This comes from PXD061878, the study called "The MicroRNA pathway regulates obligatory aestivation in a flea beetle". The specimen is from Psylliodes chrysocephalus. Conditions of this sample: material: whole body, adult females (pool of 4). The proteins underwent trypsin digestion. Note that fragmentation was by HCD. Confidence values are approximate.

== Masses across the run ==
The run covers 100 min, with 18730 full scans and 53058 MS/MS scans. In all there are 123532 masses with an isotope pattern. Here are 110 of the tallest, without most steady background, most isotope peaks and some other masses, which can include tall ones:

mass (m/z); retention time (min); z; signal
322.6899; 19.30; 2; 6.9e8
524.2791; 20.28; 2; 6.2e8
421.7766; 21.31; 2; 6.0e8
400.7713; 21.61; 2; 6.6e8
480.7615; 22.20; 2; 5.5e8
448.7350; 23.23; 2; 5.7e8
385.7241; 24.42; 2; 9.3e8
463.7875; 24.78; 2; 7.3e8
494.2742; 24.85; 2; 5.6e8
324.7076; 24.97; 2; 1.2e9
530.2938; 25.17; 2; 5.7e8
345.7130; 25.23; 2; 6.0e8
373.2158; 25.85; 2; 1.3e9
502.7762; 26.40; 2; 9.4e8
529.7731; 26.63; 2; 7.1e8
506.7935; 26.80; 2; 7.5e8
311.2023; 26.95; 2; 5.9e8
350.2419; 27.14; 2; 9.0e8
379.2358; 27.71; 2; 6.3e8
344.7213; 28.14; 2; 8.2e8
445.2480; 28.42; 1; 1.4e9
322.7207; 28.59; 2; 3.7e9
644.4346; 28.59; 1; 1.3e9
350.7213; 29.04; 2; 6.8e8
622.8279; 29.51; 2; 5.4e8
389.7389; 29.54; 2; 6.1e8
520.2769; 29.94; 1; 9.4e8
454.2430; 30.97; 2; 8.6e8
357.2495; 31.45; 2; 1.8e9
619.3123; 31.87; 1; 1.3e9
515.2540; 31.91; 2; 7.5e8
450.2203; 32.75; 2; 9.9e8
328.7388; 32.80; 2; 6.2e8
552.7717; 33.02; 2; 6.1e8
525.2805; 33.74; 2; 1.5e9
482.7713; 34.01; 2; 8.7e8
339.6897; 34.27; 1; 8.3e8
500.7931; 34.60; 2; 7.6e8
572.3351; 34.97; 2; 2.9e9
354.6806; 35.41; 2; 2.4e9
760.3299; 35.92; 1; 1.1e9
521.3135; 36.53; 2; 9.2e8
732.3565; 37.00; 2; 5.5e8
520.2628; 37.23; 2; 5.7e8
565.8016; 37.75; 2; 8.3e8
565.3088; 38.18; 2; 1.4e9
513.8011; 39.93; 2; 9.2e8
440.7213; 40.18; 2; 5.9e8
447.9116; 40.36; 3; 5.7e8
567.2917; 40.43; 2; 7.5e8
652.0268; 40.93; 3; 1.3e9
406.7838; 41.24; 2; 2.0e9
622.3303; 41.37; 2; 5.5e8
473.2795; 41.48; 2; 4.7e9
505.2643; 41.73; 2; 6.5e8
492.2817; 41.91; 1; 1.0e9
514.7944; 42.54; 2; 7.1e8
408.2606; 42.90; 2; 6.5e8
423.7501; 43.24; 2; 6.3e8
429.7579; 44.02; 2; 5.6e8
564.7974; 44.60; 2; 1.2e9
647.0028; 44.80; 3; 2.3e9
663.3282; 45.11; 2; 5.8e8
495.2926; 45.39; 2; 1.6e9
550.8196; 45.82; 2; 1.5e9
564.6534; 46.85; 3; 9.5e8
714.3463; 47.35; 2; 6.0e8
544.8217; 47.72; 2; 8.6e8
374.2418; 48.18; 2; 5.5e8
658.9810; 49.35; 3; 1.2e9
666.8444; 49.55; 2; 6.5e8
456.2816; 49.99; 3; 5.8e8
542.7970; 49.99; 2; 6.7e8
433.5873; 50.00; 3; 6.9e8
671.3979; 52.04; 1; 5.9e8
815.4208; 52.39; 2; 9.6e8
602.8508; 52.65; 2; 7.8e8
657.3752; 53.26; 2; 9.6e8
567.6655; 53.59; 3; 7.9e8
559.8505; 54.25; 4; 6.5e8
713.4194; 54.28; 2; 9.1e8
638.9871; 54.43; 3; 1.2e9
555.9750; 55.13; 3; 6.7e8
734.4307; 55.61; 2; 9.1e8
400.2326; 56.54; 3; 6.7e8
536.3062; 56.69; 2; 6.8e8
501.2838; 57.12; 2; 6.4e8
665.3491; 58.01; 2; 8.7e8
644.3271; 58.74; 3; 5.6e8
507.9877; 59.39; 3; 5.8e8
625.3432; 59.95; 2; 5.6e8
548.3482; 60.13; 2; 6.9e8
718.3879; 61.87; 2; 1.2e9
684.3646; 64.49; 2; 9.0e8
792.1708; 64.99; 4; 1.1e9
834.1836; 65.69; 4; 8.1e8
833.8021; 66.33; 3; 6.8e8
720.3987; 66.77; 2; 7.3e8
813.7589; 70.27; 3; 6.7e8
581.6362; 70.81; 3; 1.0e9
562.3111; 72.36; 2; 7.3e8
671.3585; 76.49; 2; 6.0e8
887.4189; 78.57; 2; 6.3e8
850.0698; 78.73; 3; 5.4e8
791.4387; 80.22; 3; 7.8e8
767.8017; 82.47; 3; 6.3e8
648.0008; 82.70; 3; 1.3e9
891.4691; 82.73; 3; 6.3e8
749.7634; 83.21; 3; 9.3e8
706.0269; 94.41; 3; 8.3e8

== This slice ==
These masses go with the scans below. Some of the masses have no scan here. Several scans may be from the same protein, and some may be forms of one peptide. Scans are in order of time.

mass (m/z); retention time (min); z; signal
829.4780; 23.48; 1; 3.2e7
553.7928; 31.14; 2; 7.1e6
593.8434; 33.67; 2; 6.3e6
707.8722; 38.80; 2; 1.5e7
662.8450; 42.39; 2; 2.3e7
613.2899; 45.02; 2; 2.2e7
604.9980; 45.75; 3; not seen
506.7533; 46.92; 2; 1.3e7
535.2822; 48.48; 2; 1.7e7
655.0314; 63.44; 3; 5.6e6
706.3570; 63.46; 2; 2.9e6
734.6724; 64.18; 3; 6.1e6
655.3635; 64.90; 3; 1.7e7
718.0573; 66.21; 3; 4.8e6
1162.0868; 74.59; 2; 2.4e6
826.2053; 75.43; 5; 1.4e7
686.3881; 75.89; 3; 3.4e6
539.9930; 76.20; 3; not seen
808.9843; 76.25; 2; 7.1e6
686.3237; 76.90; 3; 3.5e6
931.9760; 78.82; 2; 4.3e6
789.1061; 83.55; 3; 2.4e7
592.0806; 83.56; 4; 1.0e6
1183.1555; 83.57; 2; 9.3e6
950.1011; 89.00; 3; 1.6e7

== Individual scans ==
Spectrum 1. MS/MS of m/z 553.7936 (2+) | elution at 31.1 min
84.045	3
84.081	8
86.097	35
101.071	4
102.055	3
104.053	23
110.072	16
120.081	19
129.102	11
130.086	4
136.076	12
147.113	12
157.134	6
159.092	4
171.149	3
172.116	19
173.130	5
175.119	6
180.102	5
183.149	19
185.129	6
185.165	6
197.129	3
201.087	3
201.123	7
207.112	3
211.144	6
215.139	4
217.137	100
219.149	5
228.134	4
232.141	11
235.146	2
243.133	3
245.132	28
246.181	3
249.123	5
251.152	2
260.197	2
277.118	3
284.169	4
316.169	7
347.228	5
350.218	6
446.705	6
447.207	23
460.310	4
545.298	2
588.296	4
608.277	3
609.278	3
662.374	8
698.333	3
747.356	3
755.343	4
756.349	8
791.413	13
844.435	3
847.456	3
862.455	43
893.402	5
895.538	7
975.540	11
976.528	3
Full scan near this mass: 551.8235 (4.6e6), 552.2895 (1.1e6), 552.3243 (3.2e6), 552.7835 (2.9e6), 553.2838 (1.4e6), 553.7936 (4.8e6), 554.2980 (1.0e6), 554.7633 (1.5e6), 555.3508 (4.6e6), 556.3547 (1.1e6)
Peptide candidates:
1. MLAESDLTVK: confident, 99%
From: Vitellogenin domain-containing protein (PSYICH_LOCUS9674, A0A9P0D1N7)
Peak labels: 84.05 [Imm-E-H2O], 84.08 [Imm-K-NH3], 86.10 [Imm-L/I], 102.06 [Imm-E], 104.05 [Imm-M], 129.10 [y1-H2O], 130.09 [y1-NH3], 147.11 [y1], 157.13 [int. LA-CO], 173.13 [int. TV-CO], 185.13 [int. LA], 197.13 [int. LT-H2O], 201.09 [int. AE], 201.12 [int. TV], 215.14 [int. LT], 217.14 [a2], 245.13 [b2], 246.18 [y2], 316.17 [b3], 347.23 [y3], 460.31 [y4], 662.37 [y6], 791.41 [y7], 844.44 [y8-H2O], 862.46 [y8], 975.54 [y9]

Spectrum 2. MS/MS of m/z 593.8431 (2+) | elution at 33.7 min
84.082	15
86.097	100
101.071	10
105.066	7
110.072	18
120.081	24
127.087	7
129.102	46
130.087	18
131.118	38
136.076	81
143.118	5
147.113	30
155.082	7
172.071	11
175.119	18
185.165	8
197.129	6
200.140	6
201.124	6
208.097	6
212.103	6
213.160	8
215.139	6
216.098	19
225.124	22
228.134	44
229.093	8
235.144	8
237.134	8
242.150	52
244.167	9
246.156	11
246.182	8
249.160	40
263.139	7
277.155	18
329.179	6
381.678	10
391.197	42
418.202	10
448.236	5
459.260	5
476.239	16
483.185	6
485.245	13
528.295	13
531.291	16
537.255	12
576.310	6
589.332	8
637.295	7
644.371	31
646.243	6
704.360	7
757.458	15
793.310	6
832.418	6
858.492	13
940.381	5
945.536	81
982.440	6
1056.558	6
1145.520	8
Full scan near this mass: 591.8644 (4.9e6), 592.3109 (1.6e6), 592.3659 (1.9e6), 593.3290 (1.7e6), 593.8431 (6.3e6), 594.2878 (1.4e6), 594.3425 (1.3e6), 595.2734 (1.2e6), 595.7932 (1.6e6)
Peptide candidates:
1. LQSTILLNER: confident, 99%
From: Vitellogenin domain-containing protein (PSYICH_LOCUS9674, A0A9P0D1N7)
Peak labels: 86.10 [Imm-L/I], 101.07 [Imm-Q], 175.12 [y1], 225.12 [b2-NH3], 242.15 [b2], 329.18 [b3], 418.20 [y3], 528.30 [y9-H2O++], 531.29 [y4], 644.37 [y5], 757.46 [y6], 858.49 [y7], 945.54 [y8], 1056.56 [y9-NH3]

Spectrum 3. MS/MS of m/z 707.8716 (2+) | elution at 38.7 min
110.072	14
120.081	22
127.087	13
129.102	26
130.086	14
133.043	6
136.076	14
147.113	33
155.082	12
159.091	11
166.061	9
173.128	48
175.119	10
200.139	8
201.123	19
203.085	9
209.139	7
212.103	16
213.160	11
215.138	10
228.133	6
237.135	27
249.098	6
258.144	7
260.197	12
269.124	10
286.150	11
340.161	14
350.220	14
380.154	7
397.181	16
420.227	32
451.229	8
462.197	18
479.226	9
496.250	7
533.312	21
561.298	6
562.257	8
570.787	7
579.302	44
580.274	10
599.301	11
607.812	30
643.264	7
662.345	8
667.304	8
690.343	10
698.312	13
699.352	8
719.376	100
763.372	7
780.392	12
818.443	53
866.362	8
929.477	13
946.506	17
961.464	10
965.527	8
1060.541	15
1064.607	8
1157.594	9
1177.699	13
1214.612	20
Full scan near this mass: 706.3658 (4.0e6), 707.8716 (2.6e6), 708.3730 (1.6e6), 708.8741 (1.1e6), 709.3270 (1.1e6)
Peptide candidates:
1. SLGPNQVGEIC[Carbamidomethyl]IK: confident, 99%
From: Firefly luciferase (PSYICH_LOCUS4076, A0A9P0CQJ3)
Peak labels: 127.09 [int. GP-CO], 129.10 [y1-H2O], 130.09 [y1-NH3], 133.04 [Imm-C(cam)], 147.11 [y1], 155.08 [int. GP], 173.13 [a2], 200.14 [int. QV-CO], 201.12 [b2], 212.10 [int. PN], 228.13 [int. QV], 258.14 [b3], 260.20 [y2], 269.12 [int. GPN], 340.16 [int. PNQ], 397.18 [int. GPNQ], 420.23 [y3], 451.23 [b5-H2O], 496.25 [int. PNQVG], 533.31 [y4], 570.79 [y10-NH3++], 579.30 [y10++], 580.27 [b6-NH3], 599.30 [y11-NH3++], 607.81 [y11++], 699.35 [precursor-NH3++], 719.38 [y6], 818.44 [y7], 929.48 [y8-NH3], 946.51 [y8], 1060.54 [y9], 1157.59 [y10], 1214.61 [y11]

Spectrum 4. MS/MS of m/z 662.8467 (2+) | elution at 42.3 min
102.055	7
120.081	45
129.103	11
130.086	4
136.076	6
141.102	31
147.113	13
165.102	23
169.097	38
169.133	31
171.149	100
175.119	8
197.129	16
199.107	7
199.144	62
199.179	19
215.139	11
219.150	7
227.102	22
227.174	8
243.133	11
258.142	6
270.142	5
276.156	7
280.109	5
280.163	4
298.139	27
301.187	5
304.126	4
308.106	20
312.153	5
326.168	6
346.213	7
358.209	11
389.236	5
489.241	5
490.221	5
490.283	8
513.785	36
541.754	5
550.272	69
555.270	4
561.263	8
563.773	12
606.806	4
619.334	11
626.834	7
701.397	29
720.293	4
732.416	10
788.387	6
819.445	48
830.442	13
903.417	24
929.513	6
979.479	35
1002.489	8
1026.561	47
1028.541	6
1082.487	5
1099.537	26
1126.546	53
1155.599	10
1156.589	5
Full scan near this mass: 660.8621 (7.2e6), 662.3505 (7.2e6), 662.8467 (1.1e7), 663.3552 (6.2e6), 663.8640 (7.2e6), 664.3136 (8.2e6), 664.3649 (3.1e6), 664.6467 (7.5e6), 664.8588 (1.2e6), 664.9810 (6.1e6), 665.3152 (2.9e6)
Peptide candidates:
1. VVFC[Carbamidomethyl]SIETIEK: confident, 99%
From: Firefly luciferase (PSYICH_LOCUS4076, A0A9P0CQJ3)
Peak labels: 102.06 [Imm-E], 120.08 [Imm-F], 129.10 [y1-H2O], 130.09 [y1-NH3], 147.11 [y1], 171.15 [a2], 199.14 [b2], 258.14 [y2-H2O], 276.16 [y2], 346.21 [b3], 389.24 [y3], 490.28 [y4], 555.27 [y9-NH3++], 563.77 [y9++], 619.33 [y5], 732.42 [y6], 819.45 [y7], 979.48 [y8], 1126.55 [y9]
Probable co-eluting peptide: ILPVDNLDEAAR [z=2] - 175.12 [y1], 227.17 [b2], 561.26 [y5], 788.39 [y7], 903.42 [y8], 1002.49 [y9], 1099.54 [y10]

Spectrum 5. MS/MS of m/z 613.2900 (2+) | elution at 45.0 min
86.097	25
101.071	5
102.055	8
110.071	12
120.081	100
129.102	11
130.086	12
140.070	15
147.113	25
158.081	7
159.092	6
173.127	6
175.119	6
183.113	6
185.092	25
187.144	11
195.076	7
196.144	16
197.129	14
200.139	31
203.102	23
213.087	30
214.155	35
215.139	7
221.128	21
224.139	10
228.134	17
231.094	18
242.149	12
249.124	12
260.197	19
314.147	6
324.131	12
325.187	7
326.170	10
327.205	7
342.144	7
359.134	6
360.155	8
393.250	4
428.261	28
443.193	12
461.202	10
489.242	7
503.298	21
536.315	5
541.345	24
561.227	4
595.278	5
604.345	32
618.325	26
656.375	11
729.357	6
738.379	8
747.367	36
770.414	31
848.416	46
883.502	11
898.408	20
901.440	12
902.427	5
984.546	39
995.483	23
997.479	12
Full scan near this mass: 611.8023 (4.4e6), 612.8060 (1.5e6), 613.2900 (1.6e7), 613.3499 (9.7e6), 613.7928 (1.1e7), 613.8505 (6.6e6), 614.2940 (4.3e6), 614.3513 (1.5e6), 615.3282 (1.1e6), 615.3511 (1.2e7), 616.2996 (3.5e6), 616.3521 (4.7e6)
Peptide candidates:
1. ETFTEDGWLK: confident, 99%
From: Firefly luciferase (PSYICH_LOCUS4076, A0A9P0CQJ3)
Peak labels: 86.10 [Imm-L/I], 102.06 [a1], 120.08 [Imm-F], 129.10 [y1-H2O], 130.09 [y1-NH3], 147.11 [y1], 159.09 [Imm-W], 203.10 [a2], 213.09 [b2-H2O], 221.13 [int. TF-CO], 231.09 [b2], 249.12 [int. TF], 260.20 [y2], 359.13 [int. DGW], 360.16 [b3-H2O], 461.20 [b4-H2O], 489.24 [y8-H2O++], 503.30 [y4], 618.33 [y5], 729.36 [y6-H2O], 747.37 [y6], 848.42 [y7], 995.48 [y8]

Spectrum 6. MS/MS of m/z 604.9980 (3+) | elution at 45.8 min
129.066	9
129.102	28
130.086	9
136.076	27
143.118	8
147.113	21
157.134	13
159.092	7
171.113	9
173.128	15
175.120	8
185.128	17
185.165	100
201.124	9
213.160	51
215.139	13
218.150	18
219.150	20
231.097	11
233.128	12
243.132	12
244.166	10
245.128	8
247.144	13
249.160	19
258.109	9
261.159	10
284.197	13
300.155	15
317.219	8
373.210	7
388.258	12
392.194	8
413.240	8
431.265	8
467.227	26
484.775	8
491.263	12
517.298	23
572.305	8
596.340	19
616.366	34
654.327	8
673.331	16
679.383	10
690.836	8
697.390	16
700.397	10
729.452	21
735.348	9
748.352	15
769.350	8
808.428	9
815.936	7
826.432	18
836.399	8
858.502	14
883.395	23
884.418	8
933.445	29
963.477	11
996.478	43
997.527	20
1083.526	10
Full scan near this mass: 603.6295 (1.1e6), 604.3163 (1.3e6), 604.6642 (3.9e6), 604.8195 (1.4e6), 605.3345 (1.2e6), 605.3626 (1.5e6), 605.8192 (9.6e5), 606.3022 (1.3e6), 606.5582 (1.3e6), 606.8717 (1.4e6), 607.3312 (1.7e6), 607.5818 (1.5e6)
Peptide candidates:
1. KPGVDVTEQELVEAVAK isolated at M+1: confident, 99%
From: Firefly luciferase (PSYICH_LOCUS4076, A0A9P0CQJ3)
Peak labels: 129.10 [y1-H2O], 130.09 [y1-NH3], 147.11 [y1], 201.12 [y2-NH3], 218.15 [y2], 300.16 [int. VEA], 317.22 [y3], 388.26 [y4], 413.24 [int. LVEA], 484.78 [y9-H2O++], 517.30 [y5], 596.34 [b6], 616.37 [y6], 679.38 [b7-H2O], 697.39 [b7], 729.45 [y7], 808.43 [b8-H2O], 826.43 [b8], 858.50 [y8], 1083.53 [b10]

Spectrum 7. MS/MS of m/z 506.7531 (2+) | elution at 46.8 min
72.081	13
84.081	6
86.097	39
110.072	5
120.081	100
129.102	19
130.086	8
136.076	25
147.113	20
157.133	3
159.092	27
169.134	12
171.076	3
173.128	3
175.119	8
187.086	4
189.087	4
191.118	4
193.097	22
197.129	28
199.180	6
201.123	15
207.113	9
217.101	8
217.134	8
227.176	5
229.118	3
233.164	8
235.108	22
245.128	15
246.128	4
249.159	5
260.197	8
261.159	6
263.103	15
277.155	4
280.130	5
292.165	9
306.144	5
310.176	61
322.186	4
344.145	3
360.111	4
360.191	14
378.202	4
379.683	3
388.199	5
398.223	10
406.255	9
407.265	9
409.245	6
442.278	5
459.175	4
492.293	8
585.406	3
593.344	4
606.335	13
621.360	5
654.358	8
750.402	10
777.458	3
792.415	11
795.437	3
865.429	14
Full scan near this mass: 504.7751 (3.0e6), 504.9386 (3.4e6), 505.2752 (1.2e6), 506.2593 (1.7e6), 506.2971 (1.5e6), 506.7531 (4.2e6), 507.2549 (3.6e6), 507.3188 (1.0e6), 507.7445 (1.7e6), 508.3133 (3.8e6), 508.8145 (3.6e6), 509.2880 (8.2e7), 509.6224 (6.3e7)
Peptide candidates:
1. FDEDVFLK: confident, 99%
From: Firefly luciferase (PSYICH_LOCUS4076, A0A9P0CQJ3)
Peak labels: 72.08 [Imm-V], 84.08 [Imm-K-NH3], 86.10 [Imm-L/I], 120.08 [Imm-F], 129.10 [y1-H2O], 130.09 [y1-NH3], 147.11 [y1], 235.11 [a2], 260.20 [y2], 263.10 [b2], 344.15 [int. EDV], 407.27 [y3], 459.18 [int. DEDV], 621.36 [y5], 750.40 [y6], 865.43 [y7]

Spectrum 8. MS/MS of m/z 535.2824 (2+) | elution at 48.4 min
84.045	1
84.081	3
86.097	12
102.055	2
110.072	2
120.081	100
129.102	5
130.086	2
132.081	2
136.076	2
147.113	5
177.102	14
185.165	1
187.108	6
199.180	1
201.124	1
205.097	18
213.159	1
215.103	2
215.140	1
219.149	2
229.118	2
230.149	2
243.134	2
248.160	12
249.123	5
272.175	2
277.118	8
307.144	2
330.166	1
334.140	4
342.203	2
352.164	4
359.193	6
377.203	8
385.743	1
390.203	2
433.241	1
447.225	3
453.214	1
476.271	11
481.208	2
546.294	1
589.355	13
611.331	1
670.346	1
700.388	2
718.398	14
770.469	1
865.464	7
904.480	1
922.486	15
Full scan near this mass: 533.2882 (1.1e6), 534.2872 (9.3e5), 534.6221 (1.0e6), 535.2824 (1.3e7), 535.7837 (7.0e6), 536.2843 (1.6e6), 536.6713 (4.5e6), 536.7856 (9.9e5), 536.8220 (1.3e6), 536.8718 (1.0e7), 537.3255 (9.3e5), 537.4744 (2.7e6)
Peptide candidates:
1. FGFEIVETK: confident, 99%
From: N-terminal methionine N(alpha)-acetyltransferase NatE (PSYICH_LOCUS915, A0A9P0CHB2)
Peak labels: 84.05 [Imm-E-H2O], 84.08 [Imm-K-NH3], 86.10 [Imm-L/I], 102.06 [Imm-E], 120.08 [Imm-F], 129.10 [y1-H2O], 130.09 [y1-NH3], 147.11 [y1], 177.10 [a2], 185.17 [int. IV-CO], 201.12 [int. VE-CO], 205.10 [b2], 213.16 [int. IV], 215.14 [int. EI-CO], 229.12 [int. VE], 230.15 [y2-H2O], 243.13 [int. EI], 248.16 [y2], 249.12 [int. FE-CO], 277.12 [int. FE], 330.17 [int. VET], 334.14 [int. GFE], 342.20 [int. EIV], 352.16 [b3], 359.19 [y3-H2O], 377.20 [y3], 390.20 [int. FEI], 433.24 [y7++], 447.23 [int. GFEI], 453.21 [a4], 476.27 [y4], 481.21 [b4], 589.36 [y5], 700.39 [y6-H2O], 718.40 [y6], 865.46 [y7], 904.48 [y8-H2O], 922.49 [y8]

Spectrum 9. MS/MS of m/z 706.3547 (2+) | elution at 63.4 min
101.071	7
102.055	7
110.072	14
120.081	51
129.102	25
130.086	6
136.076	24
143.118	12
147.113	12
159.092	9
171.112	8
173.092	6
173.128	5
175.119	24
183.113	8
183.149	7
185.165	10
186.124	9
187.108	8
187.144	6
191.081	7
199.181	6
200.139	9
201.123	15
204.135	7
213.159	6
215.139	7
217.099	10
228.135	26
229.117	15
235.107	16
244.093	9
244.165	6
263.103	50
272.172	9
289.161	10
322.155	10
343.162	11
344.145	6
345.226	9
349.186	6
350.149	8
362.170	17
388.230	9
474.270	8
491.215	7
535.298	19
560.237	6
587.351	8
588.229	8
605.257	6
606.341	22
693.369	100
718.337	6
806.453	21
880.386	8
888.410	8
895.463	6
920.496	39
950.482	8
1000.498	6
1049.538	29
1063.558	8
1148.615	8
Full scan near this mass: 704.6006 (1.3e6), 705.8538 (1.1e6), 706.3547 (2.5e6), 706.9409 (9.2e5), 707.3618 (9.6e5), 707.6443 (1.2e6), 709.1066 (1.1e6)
Peptide candidates:
1. FDVENISAFVNR isolated at M+1: confident, 99%
From: Firefly luciferase (PSYICH_LOCUS4076, A0A9P0CQJ3)
Peak labels: 102.06 [Imm-E], 120.08 [Imm-F], 173.13 [int. IS-CO], 175.12 [y1], 183.11 [int. IS-H2O], 200.14 [int. NI-CO], 201.12 [int. IS], 228.14 [int. NI], 229.12 [int. VE], 235.11 [a2], 244.09 [int. EN], 263.10 [b2], 289.16 [y2], 343.16 [int. VEN], 344.15 [int. DVE], 362.17 [b3], 388.23 [y3], 491.22 [b4], 535.30 [y4], 588.23 [b5-NH3], 605.26 [b5], 606.34 [y5], 693.37 [y6], 718.34 [b6], 806.45 [y7], 920.50 [y8], 1049.54 [y9], 1148.62 [y10]

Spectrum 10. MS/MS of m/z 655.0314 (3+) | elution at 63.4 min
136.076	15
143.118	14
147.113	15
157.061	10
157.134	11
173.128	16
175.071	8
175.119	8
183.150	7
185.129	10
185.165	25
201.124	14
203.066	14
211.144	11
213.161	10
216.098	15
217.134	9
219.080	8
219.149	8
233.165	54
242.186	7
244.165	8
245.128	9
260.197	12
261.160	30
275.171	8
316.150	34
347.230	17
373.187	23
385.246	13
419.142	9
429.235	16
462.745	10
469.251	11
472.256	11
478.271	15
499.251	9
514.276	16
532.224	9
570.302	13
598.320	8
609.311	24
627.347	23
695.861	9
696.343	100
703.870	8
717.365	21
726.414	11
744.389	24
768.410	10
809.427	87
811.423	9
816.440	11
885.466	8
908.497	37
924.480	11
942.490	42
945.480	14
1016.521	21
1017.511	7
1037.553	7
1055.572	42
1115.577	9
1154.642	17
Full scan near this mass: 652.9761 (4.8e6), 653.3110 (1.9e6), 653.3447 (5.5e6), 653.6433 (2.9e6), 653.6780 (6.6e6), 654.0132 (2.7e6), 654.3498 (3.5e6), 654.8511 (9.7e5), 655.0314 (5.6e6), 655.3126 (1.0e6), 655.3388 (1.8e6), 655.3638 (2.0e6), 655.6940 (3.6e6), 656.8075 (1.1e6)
Peptide candidates:
1. SDLLKPGSSGLVISMMSIK: probable, 90%
From: Firefly luciferase (PSYICH_LOCUS4076, A0A9P0CQJ3)
Peak labels: 147.11 [y1], 173.13 [int. IS-CO], 175.07 [a2], 185.17 [int. LV-CO], 201.12 [int. IS], 203.07 [b2], 213.16 [int. LV], 219.08 [int. SM], 242.19 [y2-H2O], 260.20 [y2], 316.15 [b3], 347.23 [y3], 429.24 [b4], 462.75 [b10-H2O++], 478.27 [y4], 499.25 [int. PGSSGL], 609.31 [y5], 696.34 [y6], 703.87 [y14++], 809.43 [y7], 885.47 [b9], 908.50 [y8], 924.48 [b10-H2O], 942.49 [b10], 1055.57 [b11], 1154.64 [b12]

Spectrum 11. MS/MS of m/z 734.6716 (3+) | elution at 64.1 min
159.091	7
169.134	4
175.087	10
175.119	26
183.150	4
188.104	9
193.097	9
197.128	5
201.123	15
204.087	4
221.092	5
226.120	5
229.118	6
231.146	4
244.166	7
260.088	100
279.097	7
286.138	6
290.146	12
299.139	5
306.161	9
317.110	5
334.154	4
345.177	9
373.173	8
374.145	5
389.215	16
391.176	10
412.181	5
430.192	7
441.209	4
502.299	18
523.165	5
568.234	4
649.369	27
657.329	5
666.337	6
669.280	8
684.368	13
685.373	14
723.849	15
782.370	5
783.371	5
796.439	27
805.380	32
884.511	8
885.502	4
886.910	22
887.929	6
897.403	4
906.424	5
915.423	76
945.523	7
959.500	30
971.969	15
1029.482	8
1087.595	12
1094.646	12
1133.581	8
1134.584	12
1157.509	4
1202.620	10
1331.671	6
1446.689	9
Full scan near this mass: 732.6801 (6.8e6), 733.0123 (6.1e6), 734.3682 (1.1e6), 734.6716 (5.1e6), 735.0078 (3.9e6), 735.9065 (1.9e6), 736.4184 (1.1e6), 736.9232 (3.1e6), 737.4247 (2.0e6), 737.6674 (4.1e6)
Peptide candidates:
1. SGDLGYYDEDKYFFIVDR: confident, 99%
From: Firefly luciferase (PSYICH_LOCUS4076, A0A9P0CQJ3)
Peak labels: 175.12 [y1], 193.10 [int. GY-CO], 201.12 [int. DL-CO], 221.09 [int. GY], 229.12 [int. DL], 260.09 [b3], 279.10 [int. YD], 286.14 [int. GDL], 290.15 [y2], 345.18 [a4], 373.17 [b4], 389.22 [y3], 412.18 [b5-H2O], 430.19 [b5], 502.30 [y4], 523.17 [int. YDED], 649.37 [y5], 657.33 [y10-H2O++], 666.34 [y10++], 723.85 [y11++], 796.44 [y6], 805.38 [y12++], 886.91 [y13++], 906.42 [y14-H2O++], 915.42 [y14++], 959.50 [y7], 971.97 [y15++], 1029.48 [y16++], 1087.60 [y8], 1202.62 [y9], 1331.67 [y10], 1446.69 [y11]

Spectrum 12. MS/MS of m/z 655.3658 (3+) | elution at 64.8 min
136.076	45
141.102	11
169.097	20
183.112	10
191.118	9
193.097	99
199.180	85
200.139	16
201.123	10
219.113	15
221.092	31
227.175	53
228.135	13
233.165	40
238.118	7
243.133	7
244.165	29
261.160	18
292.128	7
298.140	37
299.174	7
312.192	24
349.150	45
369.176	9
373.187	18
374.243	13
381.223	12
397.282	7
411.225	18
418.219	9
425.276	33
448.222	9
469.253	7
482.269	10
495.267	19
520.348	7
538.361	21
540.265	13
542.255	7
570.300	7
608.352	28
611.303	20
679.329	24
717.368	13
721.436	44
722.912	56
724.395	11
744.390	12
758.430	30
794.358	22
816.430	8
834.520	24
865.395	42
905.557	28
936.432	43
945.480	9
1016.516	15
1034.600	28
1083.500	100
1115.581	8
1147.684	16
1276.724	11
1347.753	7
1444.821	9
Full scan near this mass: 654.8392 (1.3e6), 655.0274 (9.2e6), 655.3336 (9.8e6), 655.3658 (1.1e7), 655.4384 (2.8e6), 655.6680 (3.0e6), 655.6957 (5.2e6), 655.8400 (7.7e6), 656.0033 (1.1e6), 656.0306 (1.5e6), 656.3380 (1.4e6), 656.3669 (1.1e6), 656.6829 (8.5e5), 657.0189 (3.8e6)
Peptide candidates:
1. GYQVAPAELEAILLNHPK isolated at M+1: probable, 90%
From: Firefly luciferase (PSYICH_LOCUS4076, A0A9P0CQJ3)
Peak labels: 136.08 [Imm-Y], 191.12 [y3++], 193.10 [a2], 221.09 [b2], 244.17 [y2], 298.14 [int. PAE], 349.15 [b3], 369.18 [int. APAE], 381.22 [y3], 411.23 [int. PAEL], 448.22 [b4], 495.27 [y4], 540.27 [int. PAELE], 608.35 [y5], 611.30 [int. PAELEA], 721.44 [y6], 722.91 [y13++], 758.43 [y14++], 834.52 [y7], 905.56 [y8], 1034.60 [y9], 1147.68 [y10], 1276.72 [y11], 1347.75 [y12], 1444.82 [y13]

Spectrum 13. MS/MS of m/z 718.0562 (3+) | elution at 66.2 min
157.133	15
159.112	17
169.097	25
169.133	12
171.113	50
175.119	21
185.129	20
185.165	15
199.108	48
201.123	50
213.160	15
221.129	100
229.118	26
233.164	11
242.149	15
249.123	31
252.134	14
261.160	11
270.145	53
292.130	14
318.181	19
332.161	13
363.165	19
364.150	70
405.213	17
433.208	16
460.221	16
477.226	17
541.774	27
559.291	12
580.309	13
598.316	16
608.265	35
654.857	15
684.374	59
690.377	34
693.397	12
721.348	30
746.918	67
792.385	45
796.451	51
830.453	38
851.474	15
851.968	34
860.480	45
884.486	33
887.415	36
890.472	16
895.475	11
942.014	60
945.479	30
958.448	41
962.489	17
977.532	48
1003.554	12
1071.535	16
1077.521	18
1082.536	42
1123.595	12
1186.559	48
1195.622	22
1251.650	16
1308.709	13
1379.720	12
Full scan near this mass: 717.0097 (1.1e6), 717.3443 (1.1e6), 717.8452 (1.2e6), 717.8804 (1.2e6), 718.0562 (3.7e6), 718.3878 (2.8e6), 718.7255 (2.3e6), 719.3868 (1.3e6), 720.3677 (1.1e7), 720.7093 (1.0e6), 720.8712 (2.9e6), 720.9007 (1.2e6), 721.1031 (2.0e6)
Peptide candidates:
1. TPAYQVLALLHDHLEYIR: confident, 99%
From: Vitellogenin domain-containing protein (PSYICH_LOCUS9674, A0A9P0D1N7)
Peak labels: 157.13 [int. LA-CO], 169.10 [int. PA], 171.11 [a2], 175.12 [y1], 185.13 [int. LA], 185.17 [int. VL-CO], 199.11 [b2], 213.16 [int. VL], 242.15 [a3], 252.13 [b3-H2O], 270.15 [b3], 292.13 [int. YQ], 332.16 [int. PAY], 363.17 [int. AYQ], 405.21 [a4], 433.21 [b4], 460.22 [int. PAYQ], 541.77 [y8++], 559.29 [int. PAYQV], 580.31 [y4], 598.32 [y9++], 654.86 [y10++], 684.37 [y17+++], 690.38 [y11++], 693.40 [y5], 746.92 [y12++], 796.45 [y13++], 830.45 [y6], 851.47 [y14-H2O++], 851.97 [y14-NH3++], 860.48 [y14++], 942.01 [y15++], 945.48 [y7], 977.53 [y16++], 1082.54 [y8], 1195.62 [y9], 1308.71 [y10]
Probable co-eluting peptide: TFDLATETFFDK [z=2] - 249.12 [b2], 364.15 [b3], 887.42 [y7], 958.45 [y8], 1071.54 [y9], 1186.56 [y10]

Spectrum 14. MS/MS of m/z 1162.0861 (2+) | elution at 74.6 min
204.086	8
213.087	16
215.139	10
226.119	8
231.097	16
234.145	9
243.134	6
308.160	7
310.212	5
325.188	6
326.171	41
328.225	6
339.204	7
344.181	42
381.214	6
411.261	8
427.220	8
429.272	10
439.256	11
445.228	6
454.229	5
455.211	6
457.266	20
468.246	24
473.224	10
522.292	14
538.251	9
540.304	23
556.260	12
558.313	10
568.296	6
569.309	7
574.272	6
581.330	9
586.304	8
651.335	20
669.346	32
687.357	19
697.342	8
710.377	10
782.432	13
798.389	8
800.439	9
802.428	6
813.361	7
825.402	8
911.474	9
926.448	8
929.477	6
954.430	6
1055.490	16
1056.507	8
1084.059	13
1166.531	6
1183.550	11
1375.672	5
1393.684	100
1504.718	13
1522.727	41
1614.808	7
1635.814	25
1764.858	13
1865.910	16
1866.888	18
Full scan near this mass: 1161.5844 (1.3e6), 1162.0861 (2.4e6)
Peptide candidates:
1. ETLLTEIEPIQTEDEISFSK isolated at M+1: confident, 99%
From: Vitellogenin domain-containing protein (PSYICH_LOCUS9674, A0A9P0D1N7)
Peak labels: 213.09 [b2-H2O], 215.14 [int. TL], 231.10 [b2], 234.15 [y2], 243.13 [int. EI], 310.21 [int. TLL-H2O], 326.17 [b3-H2O], 328.23 [int. TLL], 339.20 [int. PIQ], 344.18 [b3], 381.21 [y3], 429.27 [a4], 439.26 [b4-H2O], 457.27 [b4], 468.25 [y4], 473.22 [int. TEIE], 540.30 [b5-H2O], 558.31 [b5], 581.33 [y5], 669.35 [b6-H2O], 687.36 [b6], 697.34 [y12++], 710.38 [y6], 782.43 [b7-H2O], 800.44 [b7], 825.40 [y7], 911.47 [b8-H2O], 929.48 [b8], 1055.49 [y9], 1166.53 [y10-NH3], 1183.55 [y10], 1375.67 [y12-H2O], 1393.68 [y12], 1504.72 [y13-H2O], 1522.73 [y13], 1635.81 [y14], 1764.86 [y15], 1865.91 [y16]

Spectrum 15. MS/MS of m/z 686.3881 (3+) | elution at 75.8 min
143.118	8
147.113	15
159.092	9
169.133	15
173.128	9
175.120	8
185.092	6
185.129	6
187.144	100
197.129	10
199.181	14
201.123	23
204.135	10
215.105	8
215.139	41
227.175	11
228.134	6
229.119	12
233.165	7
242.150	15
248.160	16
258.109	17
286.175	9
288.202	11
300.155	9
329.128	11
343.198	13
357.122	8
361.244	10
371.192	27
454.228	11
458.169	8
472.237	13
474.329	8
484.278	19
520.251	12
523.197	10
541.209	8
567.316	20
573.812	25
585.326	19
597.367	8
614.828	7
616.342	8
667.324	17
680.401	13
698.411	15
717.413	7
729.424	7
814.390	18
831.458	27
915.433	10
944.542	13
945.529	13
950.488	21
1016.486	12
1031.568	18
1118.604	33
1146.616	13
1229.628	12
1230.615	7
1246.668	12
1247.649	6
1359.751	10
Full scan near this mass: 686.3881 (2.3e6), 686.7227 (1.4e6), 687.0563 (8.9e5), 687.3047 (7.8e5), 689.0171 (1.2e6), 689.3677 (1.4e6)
Peptide candidates:
1. TIAADIILQSSLNNELLTK: confident, 99%
From: Vitellogenin domain-containing protein (PSYICH_LOCUS9674, A0A9P0D1N7)
Peak labels: 147.11 [y1], 173.13 [int. SL-CO], 185.13 [int. IA], 187.14 [a2], 197.13 [b2-H2O], 199.18 [int. II-CO], 201.12 [int. SL], 215.14 [b2], 227.18 [int. II], 228.13 [int. LN], 229.12 [int. DI], 242.15 [int. LQ], 248.16 [y2], 258.11 [int. AAD], 286.18 [b3], 300.16 [int. ADI], 361.24 [y3], 371.19 [int. IAAD], 454.23 [b5-H2O], 472.24 [b5], 474.33 [y4], 567.32 [b6-H2O], 585.33 [b6], 614.83 [y11-H2O++], 680.40 [b7-H2O], 698.41 [b7], 717.41 [y6], 831.46 [y7], 944.54 [y8], 1031.57 [y9], 1118.60 [y10], 1229.63 [y11-NH3], 1246.67 [y11], 1359.75 [y12]

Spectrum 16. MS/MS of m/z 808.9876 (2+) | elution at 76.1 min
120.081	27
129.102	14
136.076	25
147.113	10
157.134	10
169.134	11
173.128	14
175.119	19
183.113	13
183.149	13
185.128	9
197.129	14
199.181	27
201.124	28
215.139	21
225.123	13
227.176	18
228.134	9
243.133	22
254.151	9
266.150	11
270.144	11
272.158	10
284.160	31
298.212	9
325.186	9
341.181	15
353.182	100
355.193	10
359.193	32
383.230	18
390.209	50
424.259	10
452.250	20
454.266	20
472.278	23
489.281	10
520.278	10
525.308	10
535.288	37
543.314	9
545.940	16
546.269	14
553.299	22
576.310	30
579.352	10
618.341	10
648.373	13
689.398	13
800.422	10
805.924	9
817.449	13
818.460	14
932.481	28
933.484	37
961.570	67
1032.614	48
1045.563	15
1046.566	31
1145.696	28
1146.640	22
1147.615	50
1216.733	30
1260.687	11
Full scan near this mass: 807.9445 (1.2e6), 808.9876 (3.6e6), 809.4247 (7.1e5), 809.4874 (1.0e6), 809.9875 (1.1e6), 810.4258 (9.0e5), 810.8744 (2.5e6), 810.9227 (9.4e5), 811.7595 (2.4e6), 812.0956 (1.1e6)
Peptide candidates:
1. ISTVAIAPTLATFLAK: probable, 90%
From: Firefly luciferase (PSYICH_LOCUS4076, A0A9P0CQJ3)
Peak labels: 120.08 [Imm-F], 129.10 [y1-H2O], 147.11 [y1], 173.13 [a2], 183.11 [b2-H2O], 201.12 [b2], 270.14 [int. APT], 284.16 [b3-H2O], 359.19 [int. STVA], 383.23 [b4-H2O], 454.27 [b5-H2O], 472.28 [b5], 579.35 [y5], 961.57 [y9], 1032.61 [y10], 1145.70 [y11], 1216.73 [y12]

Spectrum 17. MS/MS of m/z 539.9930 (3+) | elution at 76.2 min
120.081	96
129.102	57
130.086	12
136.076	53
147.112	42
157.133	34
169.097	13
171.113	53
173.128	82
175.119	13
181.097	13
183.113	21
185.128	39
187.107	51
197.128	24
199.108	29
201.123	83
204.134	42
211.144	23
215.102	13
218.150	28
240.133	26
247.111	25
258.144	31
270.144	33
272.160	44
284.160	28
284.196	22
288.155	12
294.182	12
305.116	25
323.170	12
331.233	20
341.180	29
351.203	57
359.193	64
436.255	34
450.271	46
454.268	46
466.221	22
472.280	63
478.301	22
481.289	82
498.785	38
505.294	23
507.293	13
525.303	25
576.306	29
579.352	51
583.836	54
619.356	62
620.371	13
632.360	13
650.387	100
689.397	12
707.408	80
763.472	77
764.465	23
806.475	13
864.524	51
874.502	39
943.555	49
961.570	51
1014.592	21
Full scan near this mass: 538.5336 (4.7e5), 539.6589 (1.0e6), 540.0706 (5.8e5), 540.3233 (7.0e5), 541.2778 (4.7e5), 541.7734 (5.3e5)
Peptide candidates:
1. ISTVAIAPTLATFLAK isolated at M+1: confident, 99%
From: Firefly luciferase (PSYICH_LOCUS4076, A0A9P0CQJ3)
Peak labels: 120.08 [Imm-F], 129.10 [y1-H2O], 130.09 [y1-NH3], 147.11 [y1], 157.13 [int. AI-CO], 169.10 [int. AP], 171.11 [int. VA], 173.13 [a2], 181.10 [int. PT-H2O], 183.11 [b2-H2O], 185.13 [int. AI], 199.11 [int. PT], 201.12 [b2], 218.15 [y2], 270.14 [int. APT], 272.16 [int. TVA], 284.16 [b3-H2O], 284.20 [int. VAI], 288.16 [int. STV], 331.23 [y3], 359.19 [int. STVA], 454.27 [b5-H2O], 472.28 [b5], 478.30 [y4], 481.29 [y9++], 579.35 [y5], 650.39 [y6], 763.47 [y7], 864.52 [y8], 943.56 [y9-H2O], 961.57 [y9], 1014.59 [y10-H2O]

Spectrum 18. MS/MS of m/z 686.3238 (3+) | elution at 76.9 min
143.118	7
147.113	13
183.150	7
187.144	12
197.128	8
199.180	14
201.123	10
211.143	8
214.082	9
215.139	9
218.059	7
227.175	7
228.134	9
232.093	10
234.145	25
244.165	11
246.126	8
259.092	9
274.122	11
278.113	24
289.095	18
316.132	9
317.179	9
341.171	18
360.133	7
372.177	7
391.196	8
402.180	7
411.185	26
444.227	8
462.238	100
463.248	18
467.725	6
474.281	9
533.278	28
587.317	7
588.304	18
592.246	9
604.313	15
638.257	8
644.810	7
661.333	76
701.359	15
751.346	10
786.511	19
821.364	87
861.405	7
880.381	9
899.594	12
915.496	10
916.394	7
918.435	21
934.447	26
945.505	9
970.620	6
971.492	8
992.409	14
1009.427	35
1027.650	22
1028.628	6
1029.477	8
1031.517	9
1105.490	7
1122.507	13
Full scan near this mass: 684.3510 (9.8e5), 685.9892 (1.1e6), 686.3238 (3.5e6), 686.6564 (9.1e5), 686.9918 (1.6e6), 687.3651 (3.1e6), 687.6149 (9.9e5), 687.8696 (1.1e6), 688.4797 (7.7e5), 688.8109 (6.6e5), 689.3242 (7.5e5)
Peptide candidates:
1. YNLSC[Carbamidomethyl]IEEIIC[Carbamidomethyl]GAAPMSK isolated at M+1: confident, 99%
From: Firefly luciferase (PSYICH_LOCUS4076, A0A9P0CQJ3)
Peak labels: 147.11 [y1], 199.18 [int. II-CO], 201.12 [int. LS], 218.06 [int. C[Carbamidomethyl]G], 227.18 [int. II], 228.13 [int. NL], 234.15 [y2], 246.13 [int. C[Carbamidomethyl]I-CO], 259.09 [int. EE], 274.12 [int. C[Carbamidomethyl]I], 278.11 [b2], 289.10 [int. C[Carbamidomethyl]GA], 316.13 [int. PMS], 360.13 [int. C[Carbamidomethyl]GAA], 372.18 [int. IEE], 391.20 [b3], 402.18 [y8-H2O++], 411.19 [y8++], 444.23 [y4-H2O], 462.24 [y4], 467.73 [y9++], 533.28 [y5], 604.31 [y6], 638.26 [b5], 661.33 [y7], 751.35 [b6], 821.36 [y8], 880.38 [b7], 934.45 [y9], 992.41 [b8-NH3], 1009.43 [b8], 1105.49 [b9-NH3], 1122.51 [b9]

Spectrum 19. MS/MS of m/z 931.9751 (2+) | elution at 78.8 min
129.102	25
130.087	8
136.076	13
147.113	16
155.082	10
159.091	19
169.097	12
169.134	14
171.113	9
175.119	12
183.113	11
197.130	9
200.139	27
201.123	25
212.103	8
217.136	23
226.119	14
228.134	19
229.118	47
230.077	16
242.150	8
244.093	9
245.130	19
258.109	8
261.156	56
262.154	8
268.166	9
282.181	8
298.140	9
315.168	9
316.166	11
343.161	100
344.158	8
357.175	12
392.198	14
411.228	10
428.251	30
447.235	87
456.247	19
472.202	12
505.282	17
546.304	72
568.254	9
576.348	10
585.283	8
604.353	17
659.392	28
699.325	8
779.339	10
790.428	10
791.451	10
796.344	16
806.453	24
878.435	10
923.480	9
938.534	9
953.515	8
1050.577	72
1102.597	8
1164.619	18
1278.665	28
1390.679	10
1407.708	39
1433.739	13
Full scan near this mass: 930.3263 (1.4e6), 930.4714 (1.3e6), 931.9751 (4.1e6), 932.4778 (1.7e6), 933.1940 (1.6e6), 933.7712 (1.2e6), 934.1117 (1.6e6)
Peptide candidates:
1. LDNIENNPFFIVWNK: confident, 99%
From: Vitellogenin domain-containing protein (PSYICH_LOCUS9674, A0A9P0D1N7)
Peak labels: 129.10 [y1-H2O], 130.09 [y1-NH3], 147.11 [y1], 159.09 [Imm-W], 200.14 [int. NI-CO], 201.12 [a2], 212.10 [int. NP], 228.13 [int. NI], 229.12 [b2], 230.08 [int. DN], 244.09 [int. EN], 245.13 [int. PF], 261.16 [y2], 315.17 [a3], 343.16 [b3], 357.18 [int. NIE], 392.20 [int. PFF], 428.25 [a4], 447.24 [y3], 456.25 [b4], 472.20 [int. DNIE], 505.28 [int. PFFI], 546.30 [y4], 568.25 [b5-NH3], 585.28 [b5], 604.35 [int. PFFIV], 659.39 [y5], 699.33 [b6], 790.43 [int. PFFIVW], 796.34 [b7-NH3], 806.45 [y6], 953.52 [y7], 1050.58 [y8], 1164.62 [y9], 1278.67 [y10], 1390.68 [y11-NH3], 1407.71 [y11]

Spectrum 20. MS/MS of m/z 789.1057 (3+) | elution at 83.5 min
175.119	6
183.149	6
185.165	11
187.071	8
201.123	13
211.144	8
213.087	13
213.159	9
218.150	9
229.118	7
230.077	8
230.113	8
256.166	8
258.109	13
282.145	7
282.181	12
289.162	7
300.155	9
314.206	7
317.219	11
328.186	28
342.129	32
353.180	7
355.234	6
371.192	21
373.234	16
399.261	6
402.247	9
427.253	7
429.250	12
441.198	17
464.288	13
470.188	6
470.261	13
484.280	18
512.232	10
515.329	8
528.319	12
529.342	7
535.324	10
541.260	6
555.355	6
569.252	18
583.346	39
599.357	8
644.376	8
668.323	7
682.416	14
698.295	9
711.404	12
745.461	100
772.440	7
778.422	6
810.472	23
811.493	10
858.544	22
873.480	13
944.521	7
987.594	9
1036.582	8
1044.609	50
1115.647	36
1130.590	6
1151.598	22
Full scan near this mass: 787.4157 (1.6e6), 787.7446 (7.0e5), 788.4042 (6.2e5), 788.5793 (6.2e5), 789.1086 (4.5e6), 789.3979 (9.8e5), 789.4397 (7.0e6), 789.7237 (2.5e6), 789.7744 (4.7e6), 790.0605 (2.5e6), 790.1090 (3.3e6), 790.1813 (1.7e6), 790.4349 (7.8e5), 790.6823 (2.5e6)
Peptide candidates:
1. VLDVGVVGAPDEVAGELPLAFVAK: confident, 99%
From: Firefly luciferase (PSYICH_LOCUS4076, A0A9P0CQJ3)
Peak labels: 183.15 [int. LP-CO], 185.17 [a2], 187.07 [int. GE], 201.12 [y2-NH3], 211.14 [int. LP], 213.09 [int. PD], 213.16 [b2], 218.15 [y2], 256.17 [int. VGV], 258.11 [int. AGE], 282.18 [int. PLA], 317.22 [y3], 328.19 [b3], 342.13 [int. PDE], 355.23 [int. VGVV], 373.23 [y7++], 399.26 [a4], 427.25 [b4], 429.25 [int. PLAF], 441.20 [int. PDEV], 464.29 [y4], 484.28 [b5], 512.23 [int. PDEVA], 528.32 [int. PLAFV], 535.32 [y5], 555.36 [a6], 583.35 [b6], 599.36 [int. PLAFVA], 682.42 [b7], 745.46 [y7], 778.42 [y15++], 810.47 [b9], 858.54 [y8], 987.59 [y9], 1044.61 [y10], 1115.65 [y11], 1151.60 [b12]
Probable co-eluting peptide: EVAAFAQFGSDLDAATQQLLNR [z=3] - 175.12 [y1], 229.12 [b2], 289.16 [y2], 300.16 [b3], 371.19 [b4], 402.25 [y3], 515.33 [y4]

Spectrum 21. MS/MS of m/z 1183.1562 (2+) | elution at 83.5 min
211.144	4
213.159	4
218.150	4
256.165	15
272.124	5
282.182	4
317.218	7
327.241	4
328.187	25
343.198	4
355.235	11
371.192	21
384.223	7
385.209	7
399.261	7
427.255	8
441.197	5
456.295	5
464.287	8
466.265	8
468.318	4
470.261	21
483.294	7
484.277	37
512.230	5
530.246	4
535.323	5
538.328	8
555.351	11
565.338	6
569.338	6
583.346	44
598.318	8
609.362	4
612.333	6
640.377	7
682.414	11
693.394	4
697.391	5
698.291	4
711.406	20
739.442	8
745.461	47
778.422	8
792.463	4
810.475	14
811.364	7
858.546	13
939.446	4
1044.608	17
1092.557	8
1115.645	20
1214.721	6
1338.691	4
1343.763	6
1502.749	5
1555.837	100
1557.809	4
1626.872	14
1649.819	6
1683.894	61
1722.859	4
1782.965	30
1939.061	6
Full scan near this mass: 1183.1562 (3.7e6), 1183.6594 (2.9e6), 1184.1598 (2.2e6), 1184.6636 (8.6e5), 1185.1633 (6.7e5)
Same neutral mass as scan 20, in a different charge state and at about the same time. Recurring here: scan 20's y3, y4, y5, y7, y8, y10, y11 and y15++.
Peptide candidates:
1. VLDVGVVGAPDEVAGELPLAFVAK: confident, 99%
From: Firefly luciferase (PSYICH_LOCUS4076, A0A9P0CQJ3)
Peak labels: 211.14 [int. LP], 213.16 [b2], 218.15 [y2], 256.17 [int. VGV], 272.12 [int. DVG], 282.18 [int. PLA], 317.22 [y3], 328.19 [b3], 355.24 [int. VGVV], 371.19 [int. DVGV], 385.21 [int. LDVG], 399.26 [a4], 427.26 [b4], 441.20 [int. PDEV], 464.29 [y4], 466.27 [b5-H2O], 484.28 [b5], 535.32 [y5], 555.35 [a6], 565.34 [b6-H2O], 583.35 [b6], 682.41 [b7], 739.44 [b8], 745.46 [y7], 778.42 [y15++], 792.46 [b9-H2O], 810.48 [b9], 858.55 [y8], 1044.61 [y10], 1115.65 [y11], 1214.72 [y12], 1343.76 [y13], 1555.84 [y15], 1626.87 [y16], 1683.89 [y17], 1782.97 [y18], 1939.06 [y20]

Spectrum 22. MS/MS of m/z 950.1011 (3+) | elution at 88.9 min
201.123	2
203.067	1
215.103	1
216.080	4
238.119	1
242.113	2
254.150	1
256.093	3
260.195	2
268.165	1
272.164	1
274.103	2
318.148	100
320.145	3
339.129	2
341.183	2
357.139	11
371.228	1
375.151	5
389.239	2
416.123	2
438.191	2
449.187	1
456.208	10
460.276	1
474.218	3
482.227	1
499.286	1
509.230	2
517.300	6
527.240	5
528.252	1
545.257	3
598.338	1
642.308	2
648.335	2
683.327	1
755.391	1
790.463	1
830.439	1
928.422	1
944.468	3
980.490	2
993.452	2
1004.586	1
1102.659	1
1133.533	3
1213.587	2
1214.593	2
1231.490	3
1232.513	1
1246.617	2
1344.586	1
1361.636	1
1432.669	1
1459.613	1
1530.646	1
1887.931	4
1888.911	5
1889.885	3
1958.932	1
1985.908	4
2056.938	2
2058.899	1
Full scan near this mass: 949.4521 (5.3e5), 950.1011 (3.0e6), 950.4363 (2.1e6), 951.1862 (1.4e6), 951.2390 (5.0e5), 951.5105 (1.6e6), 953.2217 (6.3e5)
Peptide candidates: unknown

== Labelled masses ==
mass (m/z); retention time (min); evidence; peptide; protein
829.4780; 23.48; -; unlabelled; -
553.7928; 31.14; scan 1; MLAESDLTVK; Vitellogenin domain-containing protein (A0A9P0D1N7)
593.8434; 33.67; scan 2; LQSTILLNER; Vitellogenin domain-containing protein (A0A9P0D1N7)
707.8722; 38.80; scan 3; SLGPNQVGEIC[Carbamidomethyl]IK; Firefly luciferase (A0A9P0CQJ3)
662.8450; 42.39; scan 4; VVFC[Carbamidomethyl]SIETIEK; Firefly luciferase (A0A9P0CQJ3)
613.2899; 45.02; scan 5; ETFTEDGWLK; Firefly luciferase (A0A9P0CQJ3)
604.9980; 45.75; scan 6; KPGVDVTEQELVEAVAK isolated at M+1; Firefly luciferase (A0A9P0CQJ3)
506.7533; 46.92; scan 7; FDEDVFLK; Firefly luciferase (A0A9P0CQJ3)
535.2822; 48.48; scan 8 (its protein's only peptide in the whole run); FGFEIVETK; N-terminal methionine N(alpha)-acetyltransferase NatE (A0A9P0CHB2) (rests on one peptide)
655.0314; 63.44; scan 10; SDLLKPGSSGLVISMMSIK; Firefly luciferase (A0A9P0CQJ3)
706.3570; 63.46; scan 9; FDVENISAFVNR isolated at M+1; Firefly luciferase (A0A9P0CQJ3)
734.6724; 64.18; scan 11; SGDLGYYDEDKYFFIVDR; Firefly luciferase (A0A9P0CQJ3)
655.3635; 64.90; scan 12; GYQVAPAELEAILLNHPK isolated at M+1; Firefly luciferase (A0A9P0CQJ3)
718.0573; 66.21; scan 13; TPAYQVLALLHDHLEYIR; Vitellogenin domain-containing protein (A0A9P0D1N7)
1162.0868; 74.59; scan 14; ETLLTEIEPIQTEDEISFSK isolated at M+1; Vitellogenin domain-containing protein (A0A9P0D1N7)
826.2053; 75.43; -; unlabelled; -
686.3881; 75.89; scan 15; TIAADIILQSSLNNELLTK; Vitellogenin domain-containing protein (A0A9P0D1N7)
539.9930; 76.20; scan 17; ISTVAIAPTLATFLAK isolated at M+1; Firefly luciferase (A0A9P0CQJ3)
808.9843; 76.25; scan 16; ISTVAIAPTLATFLAK; Firefly luciferase (A0A9P0CQJ3)
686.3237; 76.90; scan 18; YNLSC[Carbamidomethyl]IEEIIC[Carbamidomethyl]GAAPMSK isolated at M+1; Firefly luciferase (A0A9P0CQJ3)
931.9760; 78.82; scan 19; LDNIENNPFFIVWNK; Vitellogenin domain-containing protein (A0A9P0D1N7)
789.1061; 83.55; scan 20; VLDVGVVGAPDEVAGELPLAFVAK; Firefly luciferase (A0A9P0CQJ3)
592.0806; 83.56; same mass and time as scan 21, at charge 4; VLDVGVVGAPDEVAGELPLAFVAK; Firefly luciferase (A0A9P0CQJ3)
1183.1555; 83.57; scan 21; VLDVGVVGAPDEVAGELPLAFVAK; Firefly luciferase (A0A9P0CQJ3)
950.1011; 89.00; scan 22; unlabelled; -

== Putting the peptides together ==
- Scans 1, 2, 13, 14, 15 and 19: 6 peptides of Vitellogenin domain-containing protein (PSYICH_LOCUS9674, A0A9P0D1N7). These scans cover residues 51-60, 118-132, 295-314, 550-568, 592-601 and 739-756 of its 897 residues.
- Scans 3, 4, 5, 6, 7, 9, 10, 11, 12, 16, 17, 18, 20 and 21: 12 peptides of Firefly luciferase (PSYICH_LOCUS4076, A0A9P0CQJ3). These scans cover residues 125-135, 159-170, 270-277, 284-299, 306-323, 357-375, 384-396, 413-440 and 449-507 of its 553 residues.